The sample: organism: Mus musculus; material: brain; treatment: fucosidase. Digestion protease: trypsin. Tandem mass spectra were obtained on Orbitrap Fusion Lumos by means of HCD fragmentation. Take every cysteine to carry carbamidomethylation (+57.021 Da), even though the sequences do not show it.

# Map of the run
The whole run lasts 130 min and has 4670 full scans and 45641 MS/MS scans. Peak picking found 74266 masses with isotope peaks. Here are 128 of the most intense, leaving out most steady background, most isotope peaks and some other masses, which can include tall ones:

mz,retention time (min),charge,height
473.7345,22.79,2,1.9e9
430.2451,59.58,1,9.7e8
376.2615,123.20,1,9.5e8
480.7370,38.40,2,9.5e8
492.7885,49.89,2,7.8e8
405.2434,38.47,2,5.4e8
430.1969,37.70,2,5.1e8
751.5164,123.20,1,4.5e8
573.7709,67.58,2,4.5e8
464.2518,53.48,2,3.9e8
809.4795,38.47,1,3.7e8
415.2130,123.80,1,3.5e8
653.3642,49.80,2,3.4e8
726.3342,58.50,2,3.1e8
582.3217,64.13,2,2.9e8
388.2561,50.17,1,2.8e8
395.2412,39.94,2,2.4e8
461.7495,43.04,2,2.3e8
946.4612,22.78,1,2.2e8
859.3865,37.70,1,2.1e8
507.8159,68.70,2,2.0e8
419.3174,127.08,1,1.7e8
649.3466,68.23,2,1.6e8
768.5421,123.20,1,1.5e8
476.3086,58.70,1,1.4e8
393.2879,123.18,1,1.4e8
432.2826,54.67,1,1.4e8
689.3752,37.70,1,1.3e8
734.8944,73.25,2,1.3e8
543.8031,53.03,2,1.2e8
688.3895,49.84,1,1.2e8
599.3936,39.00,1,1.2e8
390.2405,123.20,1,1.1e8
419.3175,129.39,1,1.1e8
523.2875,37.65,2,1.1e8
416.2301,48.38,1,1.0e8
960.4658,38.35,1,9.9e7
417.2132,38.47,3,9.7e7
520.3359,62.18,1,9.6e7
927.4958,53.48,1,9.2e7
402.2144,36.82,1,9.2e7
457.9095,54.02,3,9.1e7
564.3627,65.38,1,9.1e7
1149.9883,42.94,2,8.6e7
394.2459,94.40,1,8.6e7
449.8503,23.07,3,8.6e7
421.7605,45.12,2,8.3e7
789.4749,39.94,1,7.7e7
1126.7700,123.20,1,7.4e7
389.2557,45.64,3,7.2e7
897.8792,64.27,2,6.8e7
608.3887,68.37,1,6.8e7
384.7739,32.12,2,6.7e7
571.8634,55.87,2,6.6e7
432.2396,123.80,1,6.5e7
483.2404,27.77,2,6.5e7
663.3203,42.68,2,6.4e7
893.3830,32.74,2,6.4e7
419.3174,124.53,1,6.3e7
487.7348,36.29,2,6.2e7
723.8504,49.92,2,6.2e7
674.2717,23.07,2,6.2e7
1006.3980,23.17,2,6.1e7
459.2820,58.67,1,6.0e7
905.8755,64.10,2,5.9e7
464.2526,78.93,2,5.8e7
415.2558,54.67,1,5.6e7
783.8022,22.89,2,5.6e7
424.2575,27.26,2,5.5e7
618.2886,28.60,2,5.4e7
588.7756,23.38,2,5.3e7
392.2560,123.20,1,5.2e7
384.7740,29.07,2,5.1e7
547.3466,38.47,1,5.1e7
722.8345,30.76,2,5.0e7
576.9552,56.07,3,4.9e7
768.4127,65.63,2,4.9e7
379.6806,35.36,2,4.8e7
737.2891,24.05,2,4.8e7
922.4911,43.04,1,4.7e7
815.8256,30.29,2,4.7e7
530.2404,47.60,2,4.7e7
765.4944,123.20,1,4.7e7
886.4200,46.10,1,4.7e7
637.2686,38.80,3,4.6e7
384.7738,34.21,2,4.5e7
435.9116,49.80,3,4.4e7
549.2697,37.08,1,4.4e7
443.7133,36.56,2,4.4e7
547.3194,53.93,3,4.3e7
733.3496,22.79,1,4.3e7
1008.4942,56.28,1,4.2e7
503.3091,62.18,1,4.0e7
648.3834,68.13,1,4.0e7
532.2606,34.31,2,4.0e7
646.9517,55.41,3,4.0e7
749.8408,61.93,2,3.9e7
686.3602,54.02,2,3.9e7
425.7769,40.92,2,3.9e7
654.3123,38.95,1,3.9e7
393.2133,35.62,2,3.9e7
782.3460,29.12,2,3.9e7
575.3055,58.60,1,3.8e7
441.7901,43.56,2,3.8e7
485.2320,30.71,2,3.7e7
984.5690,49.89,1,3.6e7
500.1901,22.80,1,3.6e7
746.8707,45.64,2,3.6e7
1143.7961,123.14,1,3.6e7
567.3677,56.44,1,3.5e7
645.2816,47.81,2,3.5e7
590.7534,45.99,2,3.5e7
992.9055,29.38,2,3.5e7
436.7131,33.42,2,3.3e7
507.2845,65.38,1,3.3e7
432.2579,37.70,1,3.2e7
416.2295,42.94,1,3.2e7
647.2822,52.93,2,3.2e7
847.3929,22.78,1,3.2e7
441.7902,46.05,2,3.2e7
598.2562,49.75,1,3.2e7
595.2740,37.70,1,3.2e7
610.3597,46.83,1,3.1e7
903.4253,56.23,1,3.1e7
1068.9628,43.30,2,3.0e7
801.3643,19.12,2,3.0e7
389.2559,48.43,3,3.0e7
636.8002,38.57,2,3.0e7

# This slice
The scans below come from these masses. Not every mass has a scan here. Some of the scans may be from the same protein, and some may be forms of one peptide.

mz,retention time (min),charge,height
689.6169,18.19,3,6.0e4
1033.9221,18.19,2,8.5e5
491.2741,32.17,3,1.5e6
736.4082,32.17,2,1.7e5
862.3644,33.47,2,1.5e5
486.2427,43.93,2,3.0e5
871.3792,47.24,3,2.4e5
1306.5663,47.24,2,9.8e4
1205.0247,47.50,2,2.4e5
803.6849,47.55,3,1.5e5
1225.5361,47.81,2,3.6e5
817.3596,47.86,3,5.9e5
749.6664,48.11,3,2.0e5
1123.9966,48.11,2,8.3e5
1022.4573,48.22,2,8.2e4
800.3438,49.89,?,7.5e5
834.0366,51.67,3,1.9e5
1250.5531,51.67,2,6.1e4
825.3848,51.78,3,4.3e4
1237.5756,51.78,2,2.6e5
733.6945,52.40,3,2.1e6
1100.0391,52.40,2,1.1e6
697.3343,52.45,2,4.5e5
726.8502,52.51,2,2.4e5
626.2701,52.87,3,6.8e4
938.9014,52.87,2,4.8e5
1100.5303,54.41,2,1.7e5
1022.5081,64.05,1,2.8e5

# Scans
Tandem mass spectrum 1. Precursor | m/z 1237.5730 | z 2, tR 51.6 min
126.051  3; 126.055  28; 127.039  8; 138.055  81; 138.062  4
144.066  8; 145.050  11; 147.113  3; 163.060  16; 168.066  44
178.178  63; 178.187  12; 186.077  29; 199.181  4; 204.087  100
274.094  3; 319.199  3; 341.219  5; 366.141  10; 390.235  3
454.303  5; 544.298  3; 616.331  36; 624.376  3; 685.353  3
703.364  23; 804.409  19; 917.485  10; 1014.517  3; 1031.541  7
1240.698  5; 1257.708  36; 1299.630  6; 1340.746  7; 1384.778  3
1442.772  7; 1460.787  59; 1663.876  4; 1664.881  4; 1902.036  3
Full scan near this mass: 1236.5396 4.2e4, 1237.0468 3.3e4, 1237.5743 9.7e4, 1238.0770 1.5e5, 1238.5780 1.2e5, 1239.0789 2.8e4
What each peak is:
- ox HexNAc, 204.087
- ox HexNAc fragment, 138.055
- Y1, 1460.787
- ox HexNAc-2H2O, 168.066
- y6, 616.331
- Y0, 1257.708
- ox HexNAc-H2O, 186.077
- y7, 703.364
- y8, 804.409
- ox HexHexNAc, 366.141
- y9, 917.485
- ox HexNAc fragment, 144.066
- y10, 1031.541
- b4, 454.303
- b3, 341.219
- Y2 isotope, 1664.881
- a2, 199.181
- Y2, 1663.876
- y3, 319.199
- y4, 390.235
- b6-H2O, 624.376
- y10-NH3, 1014.517
- y7-H2O, 685.353
- y1, 147.113
Possible peptides:
- LLN(+1216.42)LTSPEATAK	fairly confident

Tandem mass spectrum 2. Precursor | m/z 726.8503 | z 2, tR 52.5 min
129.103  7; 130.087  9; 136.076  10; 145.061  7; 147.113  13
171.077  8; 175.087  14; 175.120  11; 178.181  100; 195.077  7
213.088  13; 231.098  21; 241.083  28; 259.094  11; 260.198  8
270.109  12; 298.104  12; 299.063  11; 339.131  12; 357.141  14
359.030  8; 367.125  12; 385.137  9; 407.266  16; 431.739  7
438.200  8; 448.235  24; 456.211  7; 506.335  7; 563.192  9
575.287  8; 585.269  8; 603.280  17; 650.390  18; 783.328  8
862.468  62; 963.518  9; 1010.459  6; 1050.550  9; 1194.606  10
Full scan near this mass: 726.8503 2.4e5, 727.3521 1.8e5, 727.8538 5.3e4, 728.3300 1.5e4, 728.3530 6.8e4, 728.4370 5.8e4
What each peak is:
- y8, 862.468
- b2-H2O, 241.083
- a2, 231.098
- y6, 650.390
- int PDGSVF, 603.280
- y3, 407.266
- int PDGS, 357.141
- int PD, 213.088
- y1, 147.113
- b3-H2O, 298.104
- int PDG, 270.109
- b2, 259.094
- y12, 1194.606
- y10, 1050.550
- b4-H2O, 385.137
- y1-NH3, 130.087
- y9, 963.518
- y2, 260.198
- int GS, 145.061
- y1-H2O, 129.103
- int PDGSV, 456.211
- y4, 506.335
- y8++, 431.739
Possible peptides:
- EEGSSTPDGSVFIK	confident

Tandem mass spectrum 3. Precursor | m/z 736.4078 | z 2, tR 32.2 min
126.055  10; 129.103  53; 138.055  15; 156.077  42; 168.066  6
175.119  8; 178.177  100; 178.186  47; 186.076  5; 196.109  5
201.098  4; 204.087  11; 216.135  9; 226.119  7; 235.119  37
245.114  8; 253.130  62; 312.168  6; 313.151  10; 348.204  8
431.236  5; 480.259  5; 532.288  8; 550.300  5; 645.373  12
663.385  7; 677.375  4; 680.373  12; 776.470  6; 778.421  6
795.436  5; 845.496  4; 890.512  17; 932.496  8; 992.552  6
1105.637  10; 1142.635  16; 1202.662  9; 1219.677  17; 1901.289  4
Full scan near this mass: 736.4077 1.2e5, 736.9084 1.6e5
What each peak is:
- y2, 253.130
- y1, 156.077
- y2-H2O, 235.119
- b11, 1219.677
- y10, 1142.635
- b3-NH3, 313.151
- b10, 1105.637
- b11-NH3, 1202.662
- int PIH, 348.204
- y8, 932.496
- int PIHTTI, 663.385
- b9, 992.552
- b7, 778.421
- b3-H2O, 312.168
- int PIHTT, 550.300
- y7, 795.436
- y4, 480.259
- b8-H2O++, 431.236
- b6, 677.375
Possible peptides:
- NSKPIHTTILNPH	confident

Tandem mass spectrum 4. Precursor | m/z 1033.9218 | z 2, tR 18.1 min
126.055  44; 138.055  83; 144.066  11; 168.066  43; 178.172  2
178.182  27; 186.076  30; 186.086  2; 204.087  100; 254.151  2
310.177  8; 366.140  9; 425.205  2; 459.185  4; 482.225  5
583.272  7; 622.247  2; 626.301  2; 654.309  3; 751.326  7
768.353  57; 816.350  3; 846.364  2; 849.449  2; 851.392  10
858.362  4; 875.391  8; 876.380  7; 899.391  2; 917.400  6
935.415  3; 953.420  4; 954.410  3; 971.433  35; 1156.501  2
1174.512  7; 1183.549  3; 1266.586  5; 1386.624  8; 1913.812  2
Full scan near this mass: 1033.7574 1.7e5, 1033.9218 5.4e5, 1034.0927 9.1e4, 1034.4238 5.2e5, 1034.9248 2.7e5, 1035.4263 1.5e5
What each peak is:
- ox HexNAc, 204.087
- ox HexNAc fragment, 138.055
- Y0, 768.353
- ox HexNAc-2H2O, 168.066
- Y1, 971.433
- ox HexNAc-H2O, 186.076
- ox HexNAc fragment, 144.066
- ox HexHexNAc, 366.140
- y2, 310.177
- y5, 583.272
- Y2, 1174.512
- y4, 482.225
- b5, 459.185
- y6, 654.309
- y3, 425.205
- b2, 186.086
- b6, 622.247
Possible peptides:
- N(+1298.48)ATGDYK	fairly confident

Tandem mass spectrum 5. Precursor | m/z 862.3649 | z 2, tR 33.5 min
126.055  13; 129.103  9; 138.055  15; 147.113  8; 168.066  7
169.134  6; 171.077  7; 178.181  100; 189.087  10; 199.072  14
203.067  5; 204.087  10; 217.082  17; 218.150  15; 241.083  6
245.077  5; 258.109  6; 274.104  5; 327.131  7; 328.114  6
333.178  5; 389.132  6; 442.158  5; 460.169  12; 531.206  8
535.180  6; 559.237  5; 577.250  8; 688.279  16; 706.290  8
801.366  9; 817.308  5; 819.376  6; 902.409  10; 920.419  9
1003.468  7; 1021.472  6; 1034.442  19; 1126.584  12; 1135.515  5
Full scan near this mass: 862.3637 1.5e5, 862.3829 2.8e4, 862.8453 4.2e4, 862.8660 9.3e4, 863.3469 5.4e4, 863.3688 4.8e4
What each peak is: none
Possible peptides: unidentified

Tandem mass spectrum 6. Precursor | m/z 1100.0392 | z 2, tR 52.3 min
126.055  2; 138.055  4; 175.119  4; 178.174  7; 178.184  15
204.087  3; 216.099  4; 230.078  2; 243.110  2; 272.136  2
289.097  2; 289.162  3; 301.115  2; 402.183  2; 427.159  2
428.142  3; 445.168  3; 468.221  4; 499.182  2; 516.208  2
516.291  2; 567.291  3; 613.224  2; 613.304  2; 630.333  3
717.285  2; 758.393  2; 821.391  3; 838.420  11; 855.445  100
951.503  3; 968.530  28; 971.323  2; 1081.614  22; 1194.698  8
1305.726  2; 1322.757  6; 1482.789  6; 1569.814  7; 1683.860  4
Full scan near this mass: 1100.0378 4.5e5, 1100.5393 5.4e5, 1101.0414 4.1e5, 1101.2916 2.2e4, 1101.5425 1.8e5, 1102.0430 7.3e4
What each peak is:
- y7, 855.445
- y8, 968.530
- y9, 1081.614
- y7-NH3, 838.420
- y10, 1194.698
- y13, 1569.814
- y12, 1482.789
- y11, 1322.757
- int PQNQ, 468.221
- y14, 1683.860
- y1, 175.119
- b2, 216.099
- b4, 445.168
- int PQNQV, 567.291
- b4-NH3, 428.142
- y2, 289.162
- y8-NH3, 951.503
- y5, 630.333
- b5, 516.208
- y5-NH3, 613.304
- int ND, 230.078
- int CQ, 289.097
- y11-NH3, 1305.726
- b5-NH3, 499.182
- b6-NH3, 613.224
- int NDA, 301.115
- b7, 717.285
- b4-H2O, 427.159
- int QN, 243.110
- y2-NH3, 272.136
- int CQI, 402.183
- y4, 516.291
- y6, 758.393
Possible peptides:
- NTNDANSCQIIIPQNQVNR	confident

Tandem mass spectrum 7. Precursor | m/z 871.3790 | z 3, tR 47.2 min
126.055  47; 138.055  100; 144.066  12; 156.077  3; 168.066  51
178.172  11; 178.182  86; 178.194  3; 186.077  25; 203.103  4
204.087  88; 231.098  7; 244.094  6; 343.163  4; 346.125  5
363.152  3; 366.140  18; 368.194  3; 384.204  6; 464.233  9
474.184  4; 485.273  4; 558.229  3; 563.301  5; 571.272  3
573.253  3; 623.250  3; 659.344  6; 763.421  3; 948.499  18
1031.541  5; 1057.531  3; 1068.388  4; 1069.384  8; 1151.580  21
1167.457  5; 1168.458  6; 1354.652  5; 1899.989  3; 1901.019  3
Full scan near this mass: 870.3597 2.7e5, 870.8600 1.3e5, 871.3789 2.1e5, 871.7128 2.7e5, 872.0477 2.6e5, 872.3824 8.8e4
What each peak is:
- ox HexNAc fragment, 138.055
- ox HexNAc, 204.087
- ox HexNAc-2H2O, 168.066
- ox HexNAc-H2O, 186.077
- Y1, 1151.580
- Y0, 948.499
- ox HexHexNAc, 366.140
- ox HexNAc fragment, 144.066
- y3, 464.233
- Y2, 1354.652
- y4, 563.301
- b5, 485.273
- y6, 763.421
- b4-H2O, 368.194
Possible peptides:
- N(+1663.61)ATVVWMK	fairly confident

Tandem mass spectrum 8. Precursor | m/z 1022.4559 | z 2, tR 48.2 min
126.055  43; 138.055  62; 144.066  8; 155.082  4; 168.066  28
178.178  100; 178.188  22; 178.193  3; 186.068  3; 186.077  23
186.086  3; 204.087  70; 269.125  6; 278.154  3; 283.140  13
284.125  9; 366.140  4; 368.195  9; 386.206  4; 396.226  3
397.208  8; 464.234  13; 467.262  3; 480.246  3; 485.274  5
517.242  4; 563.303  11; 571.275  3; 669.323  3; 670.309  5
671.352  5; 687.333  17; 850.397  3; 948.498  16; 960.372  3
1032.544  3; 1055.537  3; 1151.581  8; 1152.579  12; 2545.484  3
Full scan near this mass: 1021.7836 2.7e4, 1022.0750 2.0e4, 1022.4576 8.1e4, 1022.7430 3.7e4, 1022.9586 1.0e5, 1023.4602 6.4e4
What each peak is:
- ox HexNAc, 204.087
- ox HexNAc fragment, 138.055
- ox HexNAc-2H2O, 168.066
- ox HexNAc-H2O, 186.077
- Y0, 948.498
- y3, 464.234
- y4, 563.303
- b4-H2O, 368.195
- ox HexNAc fragment, 144.066
- Y1, 1151.581
- b3-H2O, 269.125
- b5, 485.274
- b6, 671.352
- ox HexHexNAc, 366.140
- b4, 386.206
- y2, 278.154
- b2, 186.086
- b5-H2O, 467.262
Possible peptides:
- N(+1095.40)ATVVWMK	fairly confident

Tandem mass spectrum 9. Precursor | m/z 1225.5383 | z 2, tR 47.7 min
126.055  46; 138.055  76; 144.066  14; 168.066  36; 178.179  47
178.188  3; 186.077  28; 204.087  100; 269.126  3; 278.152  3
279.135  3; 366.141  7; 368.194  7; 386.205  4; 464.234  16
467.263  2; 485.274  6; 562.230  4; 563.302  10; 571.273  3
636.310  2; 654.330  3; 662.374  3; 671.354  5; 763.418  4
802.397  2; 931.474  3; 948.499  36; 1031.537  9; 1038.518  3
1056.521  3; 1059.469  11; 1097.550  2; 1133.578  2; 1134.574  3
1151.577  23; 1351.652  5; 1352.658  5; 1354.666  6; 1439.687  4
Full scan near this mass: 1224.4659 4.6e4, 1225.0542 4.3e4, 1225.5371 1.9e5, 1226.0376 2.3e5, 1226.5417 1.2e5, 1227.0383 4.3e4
What each peak is:
- ox HexNAc, 204.087
- ox HexNAc fragment, 138.055
- ox HexNAc-2H2O, 168.066
- Y0, 948.499
- ox HexNAc-H2O, 186.077
- Y1, 1151.577
- y3, 464.234
- ox HexNAc fragment, 144.066
- y4, 563.302
- ox HexHexNAc, 366.141
- b4-H2O, 368.194
- b5, 485.274
- Y2, 1354.666
- b6, 671.354
- b4, 386.205
- y6, 763.418
- y5, 662.374
- b3-H2O, 269.126
- y2, 278.152
- b6-NH3, 654.330
- b5-H2O, 467.263
- b7, 802.397
Possible peptides:
- N(+1501.56)ATVVWMK	fairly confident

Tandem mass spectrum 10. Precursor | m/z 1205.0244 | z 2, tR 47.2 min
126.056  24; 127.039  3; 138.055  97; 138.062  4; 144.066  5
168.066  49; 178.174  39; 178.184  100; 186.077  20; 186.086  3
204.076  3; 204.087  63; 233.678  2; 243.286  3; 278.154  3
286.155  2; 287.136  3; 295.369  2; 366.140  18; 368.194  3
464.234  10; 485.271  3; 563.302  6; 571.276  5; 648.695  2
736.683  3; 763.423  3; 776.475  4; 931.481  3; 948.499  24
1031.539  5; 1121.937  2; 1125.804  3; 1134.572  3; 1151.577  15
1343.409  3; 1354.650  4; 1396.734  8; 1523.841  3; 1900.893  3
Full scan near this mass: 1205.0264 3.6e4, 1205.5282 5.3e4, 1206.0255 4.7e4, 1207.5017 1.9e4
What each peak is:
- ox HexNAc fragment, 138.055
- ox HexNAc, 204.087
- ox HexNAc-2H2O, 168.066
- Y0, 948.499
- ox HexNAc-H2O, 186.077
- ox HexHexNAc, 366.140
- Y1, 1151.577
- y3, 464.234
- y4, 563.302
- ox HexNAc fragment, 144.066
- Y2, 1354.650
- y6, 763.423
- b5, 485.271
- b4-H2O, 368.194
- y2, 278.154
- b2, 186.086
- b3, 287.136
- int VW, 286.155
Possible peptides:
- N(+1460.53)ATVVWMK	fairly confident

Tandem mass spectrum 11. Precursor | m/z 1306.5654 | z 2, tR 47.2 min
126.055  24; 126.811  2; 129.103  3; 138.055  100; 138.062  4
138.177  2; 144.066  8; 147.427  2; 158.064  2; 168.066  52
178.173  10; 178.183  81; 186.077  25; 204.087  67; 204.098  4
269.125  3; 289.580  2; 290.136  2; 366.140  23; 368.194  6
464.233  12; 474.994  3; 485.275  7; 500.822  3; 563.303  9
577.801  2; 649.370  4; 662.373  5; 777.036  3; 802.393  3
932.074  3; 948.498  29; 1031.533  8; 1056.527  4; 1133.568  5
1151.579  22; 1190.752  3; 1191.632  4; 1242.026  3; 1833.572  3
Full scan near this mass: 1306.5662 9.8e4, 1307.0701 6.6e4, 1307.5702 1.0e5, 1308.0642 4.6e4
What each peak is:
- ox HexNAc fragment, 138.055
- ox HexNAc, 204.087
- ox HexNAc-2H2O, 168.066
- Y0, 948.498
- ox HexNAc-H2O, 186.077
- ox HexHexNAc, 366.140
- Y1, 1151.579
- y3, 464.233
- y4, 563.303
- ox HexNAc fragment, 144.066
- b5, 485.275
- b4-H2O, 368.194
- y5, 662.373
- b3-H2O, 269.125
- b7, 802.393
- y1-H2O, 129.103
Possible peptides:
- N(+1663.61)ATVVWMK	fairly confident

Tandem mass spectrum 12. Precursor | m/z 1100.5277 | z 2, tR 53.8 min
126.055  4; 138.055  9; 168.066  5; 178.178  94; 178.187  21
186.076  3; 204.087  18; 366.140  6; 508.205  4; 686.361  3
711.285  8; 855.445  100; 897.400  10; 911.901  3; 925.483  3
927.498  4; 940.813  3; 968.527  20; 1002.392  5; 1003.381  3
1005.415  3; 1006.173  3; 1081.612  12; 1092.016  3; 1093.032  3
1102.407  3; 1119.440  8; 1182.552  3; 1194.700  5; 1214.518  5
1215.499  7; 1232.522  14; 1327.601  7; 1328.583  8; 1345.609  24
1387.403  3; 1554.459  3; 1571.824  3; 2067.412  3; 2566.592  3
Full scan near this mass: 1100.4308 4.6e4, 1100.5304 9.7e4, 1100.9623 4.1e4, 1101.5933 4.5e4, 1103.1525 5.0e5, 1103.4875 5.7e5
What each peak is:
- y7, 855.445
- b12, 1345.609
- y8, 968.527
- b11, 1232.522
- y9, 1081.612
- b12-NH3, 1328.583
- b10, 1119.440
- b12-H2O, 1327.601
- b11-NH3, 1215.499
- b11-H2O, 1214.518
- y10, 1194.700
- b10-NH3, 1102.407
- prec-NH3++, 1092.016
Possible peptides:
- N(+0.98)TNDANSCQIIIPQNQVNR	doubtful
- NTNDAN(+0.98)SCQIIIPQNQVNR	doubtful
- NTN(+0.98)DANSCQIIIPQNQVNR	doubtful

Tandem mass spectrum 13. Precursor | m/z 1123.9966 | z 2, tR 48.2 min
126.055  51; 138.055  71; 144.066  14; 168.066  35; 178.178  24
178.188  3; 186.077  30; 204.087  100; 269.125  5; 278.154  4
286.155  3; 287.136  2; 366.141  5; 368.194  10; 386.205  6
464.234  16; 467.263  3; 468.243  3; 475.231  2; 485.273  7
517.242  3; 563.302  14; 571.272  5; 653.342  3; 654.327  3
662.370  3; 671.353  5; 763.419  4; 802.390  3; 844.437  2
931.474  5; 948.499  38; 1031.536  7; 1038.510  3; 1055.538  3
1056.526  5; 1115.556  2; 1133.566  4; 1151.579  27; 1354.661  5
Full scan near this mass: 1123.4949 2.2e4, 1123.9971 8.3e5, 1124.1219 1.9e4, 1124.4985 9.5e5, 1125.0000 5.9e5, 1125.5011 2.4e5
What each peak is:
- ox HexNAc, 204.087
- ox HexNAc fragment, 138.055
- Y0, 948.499
- ox HexNAc-2H2O, 168.066
- ox HexNAc-H2O, 186.077
- Y1, 1151.579
- y3, 464.234
- ox HexNAc fragment, 144.066
- y4, 563.302
- b4-H2O, 368.194
- b5, 485.273
- b4, 386.205
- Y2, 1354.661
- b6, 671.353
- ox HexHexNAc, 366.141
- b3-H2O, 269.125
- y6, 763.419
- y2, 278.154
- y5, 662.370
- b7, 802.390
- b6-H2O, 653.342
- b6-NH3, 654.327
- b5-NH3, 468.243
- b5-H2O, 467.263
- int VW, 286.155
- b3, 287.136
Possible peptides:
- N(+1298.48)ATVVWMK	fairly confident

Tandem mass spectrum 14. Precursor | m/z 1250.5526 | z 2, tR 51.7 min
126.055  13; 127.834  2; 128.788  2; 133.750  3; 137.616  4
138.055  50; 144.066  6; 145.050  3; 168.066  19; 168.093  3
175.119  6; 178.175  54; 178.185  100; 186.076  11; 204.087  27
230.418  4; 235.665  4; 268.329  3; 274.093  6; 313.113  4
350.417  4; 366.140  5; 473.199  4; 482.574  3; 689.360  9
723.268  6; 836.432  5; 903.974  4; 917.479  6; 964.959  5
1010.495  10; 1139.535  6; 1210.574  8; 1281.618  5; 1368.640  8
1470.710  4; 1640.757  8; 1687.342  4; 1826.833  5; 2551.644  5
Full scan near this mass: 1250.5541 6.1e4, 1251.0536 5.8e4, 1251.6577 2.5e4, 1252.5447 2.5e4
What each peak is:
- y9, 1010.495
- y6, 689.360
- y11, 1210.574
- y13, 1368.640
- y16, 1640.757
- y1, 175.119
- y10, 1139.535
- y18, 1826.833
- y7, 836.432
- y12, 1281.618
- b5, 473.199
Possible peptides:
- AADSQNSGEGNTSAAESSFSQEVAR	fairly confident

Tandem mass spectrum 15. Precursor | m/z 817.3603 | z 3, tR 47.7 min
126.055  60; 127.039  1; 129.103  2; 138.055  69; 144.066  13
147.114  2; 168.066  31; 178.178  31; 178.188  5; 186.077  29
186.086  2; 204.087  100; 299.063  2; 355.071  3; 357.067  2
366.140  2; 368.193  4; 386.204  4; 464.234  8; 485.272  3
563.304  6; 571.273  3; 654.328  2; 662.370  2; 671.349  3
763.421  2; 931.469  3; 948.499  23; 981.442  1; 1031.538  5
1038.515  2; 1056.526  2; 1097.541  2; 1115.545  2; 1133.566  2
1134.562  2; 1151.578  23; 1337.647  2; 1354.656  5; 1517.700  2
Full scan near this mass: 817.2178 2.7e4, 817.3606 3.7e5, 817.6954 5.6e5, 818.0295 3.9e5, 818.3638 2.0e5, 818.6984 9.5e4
What each peak is:
- ox HexNAc, 204.087
- ox HexNAc fragment, 138.055
- ox HexNAc-2H2O, 168.066
- ox HexNAc-H2O, 186.077
- Y0, 948.499
- Y1, 1151.578
- ox HexNAc fragment, 144.066
- y3, 464.234
- y4, 563.304
- Y2, 1354.656
- b4-H2O, 368.193
- b4, 386.204
- b5, 485.272
- b6, 671.349
- ox HexHexNAc, 366.140
- y5, 662.370
- b2, 186.086
- y1-H2O, 129.103
- y6, 763.421
- b6-NH3, 654.328
- y1, 147.114
Possible peptides:
- N(+1501.56)ATVVWMK	fairly confident

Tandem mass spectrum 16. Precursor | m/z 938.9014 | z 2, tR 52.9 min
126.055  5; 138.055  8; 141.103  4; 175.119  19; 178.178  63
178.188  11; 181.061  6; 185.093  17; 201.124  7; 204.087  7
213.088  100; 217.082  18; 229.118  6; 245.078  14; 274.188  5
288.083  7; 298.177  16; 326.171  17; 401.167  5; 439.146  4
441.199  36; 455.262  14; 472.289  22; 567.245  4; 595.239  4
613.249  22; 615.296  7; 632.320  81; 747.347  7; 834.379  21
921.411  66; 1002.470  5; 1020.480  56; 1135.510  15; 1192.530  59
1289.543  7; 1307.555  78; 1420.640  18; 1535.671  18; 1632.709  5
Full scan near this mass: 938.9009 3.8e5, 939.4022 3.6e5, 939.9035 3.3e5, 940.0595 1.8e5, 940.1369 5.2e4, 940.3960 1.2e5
What each peak is:
- int PD, 213.088
- y5, 632.320
- y12, 1307.555
- y8, 921.411
- y11, 1192.530
- y9, 1020.480
- int PDID, 441.199
- int PDIDGD, 613.249
- y4, 472.289
- y7, 834.379
- y1, 175.119
- a2, 217.082
- y13, 1420.640
- y14, 1535.671
- int PD-CO, 185.093
- int PDI, 326.171
- int PTV, 298.177
- y10, 1135.510
- y4-NH3, 455.262
- b2, 245.078
- y6, 747.347
- int DGD, 288.083
- int TV, 201.124
- y12-H2O, 1289.543
- y5-NH3, 615.296
- int DI, 229.118
- y15, 1632.709
- y9-H2O, 1002.470
- int DIDG, 401.167
- y2, 274.188
- b4-H2O, 439.146
Possible peptides:
- DEPDIDGDVSSDCPTVR	confident

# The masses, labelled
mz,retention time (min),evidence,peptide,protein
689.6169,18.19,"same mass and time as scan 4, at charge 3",N(+1298.48)ATGDYK,Alcam
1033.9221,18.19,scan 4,N(+1298.48)ATGDYK,Alcam
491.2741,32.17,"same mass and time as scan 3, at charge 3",NSKPIHTTILNPH,Camk2b (or a close relative)
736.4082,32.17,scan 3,NSKPIHTTILNPH,Camk2b (or a close relative)
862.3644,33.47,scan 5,unknown,-
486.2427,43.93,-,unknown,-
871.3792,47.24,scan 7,N(+1663.61)ATVVWMK,Alcam
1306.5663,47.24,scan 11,N(+1663.61)ATVVWMK,Alcam
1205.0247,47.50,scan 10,N(+1460.53)ATVVWMK,Alcam
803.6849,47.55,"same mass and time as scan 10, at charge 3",N(+1460.53)ATVVWMK,Alcam
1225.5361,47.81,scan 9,N(+1501.56)ATVVWMK,Alcam
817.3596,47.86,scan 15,N(+1501.56)ATVVWMK,Alcam
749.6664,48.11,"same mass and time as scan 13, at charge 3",N(+1298.48)ATVVWMK,Alcam
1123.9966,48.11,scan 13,N(+1298.48)ATVVWMK,Alcam
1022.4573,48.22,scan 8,N(+1095.40)ATVVWMK,Alcam
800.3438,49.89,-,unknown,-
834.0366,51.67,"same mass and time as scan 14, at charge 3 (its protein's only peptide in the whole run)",AADSQNSGEGNTSAAESSFSQEVAR,Tpr (rests on one peptide)
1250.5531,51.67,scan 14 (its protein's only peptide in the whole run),AADSQNSGEGNTSAAESSFSQEVAR,Tpr (rests on one peptide)
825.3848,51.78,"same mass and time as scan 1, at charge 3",LLN(+1216.42)LTSPEATAK,Entpd2
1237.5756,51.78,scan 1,LLN(+1216.42)LTSPEATAK,Entpd2
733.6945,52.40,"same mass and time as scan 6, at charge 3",NTNDANSCQIIIPQNQVNR,Gdi1 (or a close relative)
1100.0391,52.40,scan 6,NTNDANSCQIIIPQNQVNR,Gdi1 (or a close relative)
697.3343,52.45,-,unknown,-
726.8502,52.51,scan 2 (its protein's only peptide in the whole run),EEGSSTPDGSVFIK,Ttc33 (rests on one peptide)
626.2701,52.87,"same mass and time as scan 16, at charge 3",DEPDIDGDVSSDCPTVR,Wdr37
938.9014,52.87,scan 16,DEPDIDGDVSSDCPTVR,Wdr37
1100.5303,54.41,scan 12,N(+0.98)TNDANSCQIIIPQNQVNR (only a guess),"Gdi1 (or a close relative), if the peptide is right"
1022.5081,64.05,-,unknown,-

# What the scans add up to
- Scans 4, 7, 8, 9, 10, 11, 13 and 15: 2 peptides of CD166 antigen (Alcam, Q61490). These scans cover residues 306-312 and 361-368 of its 583 residues.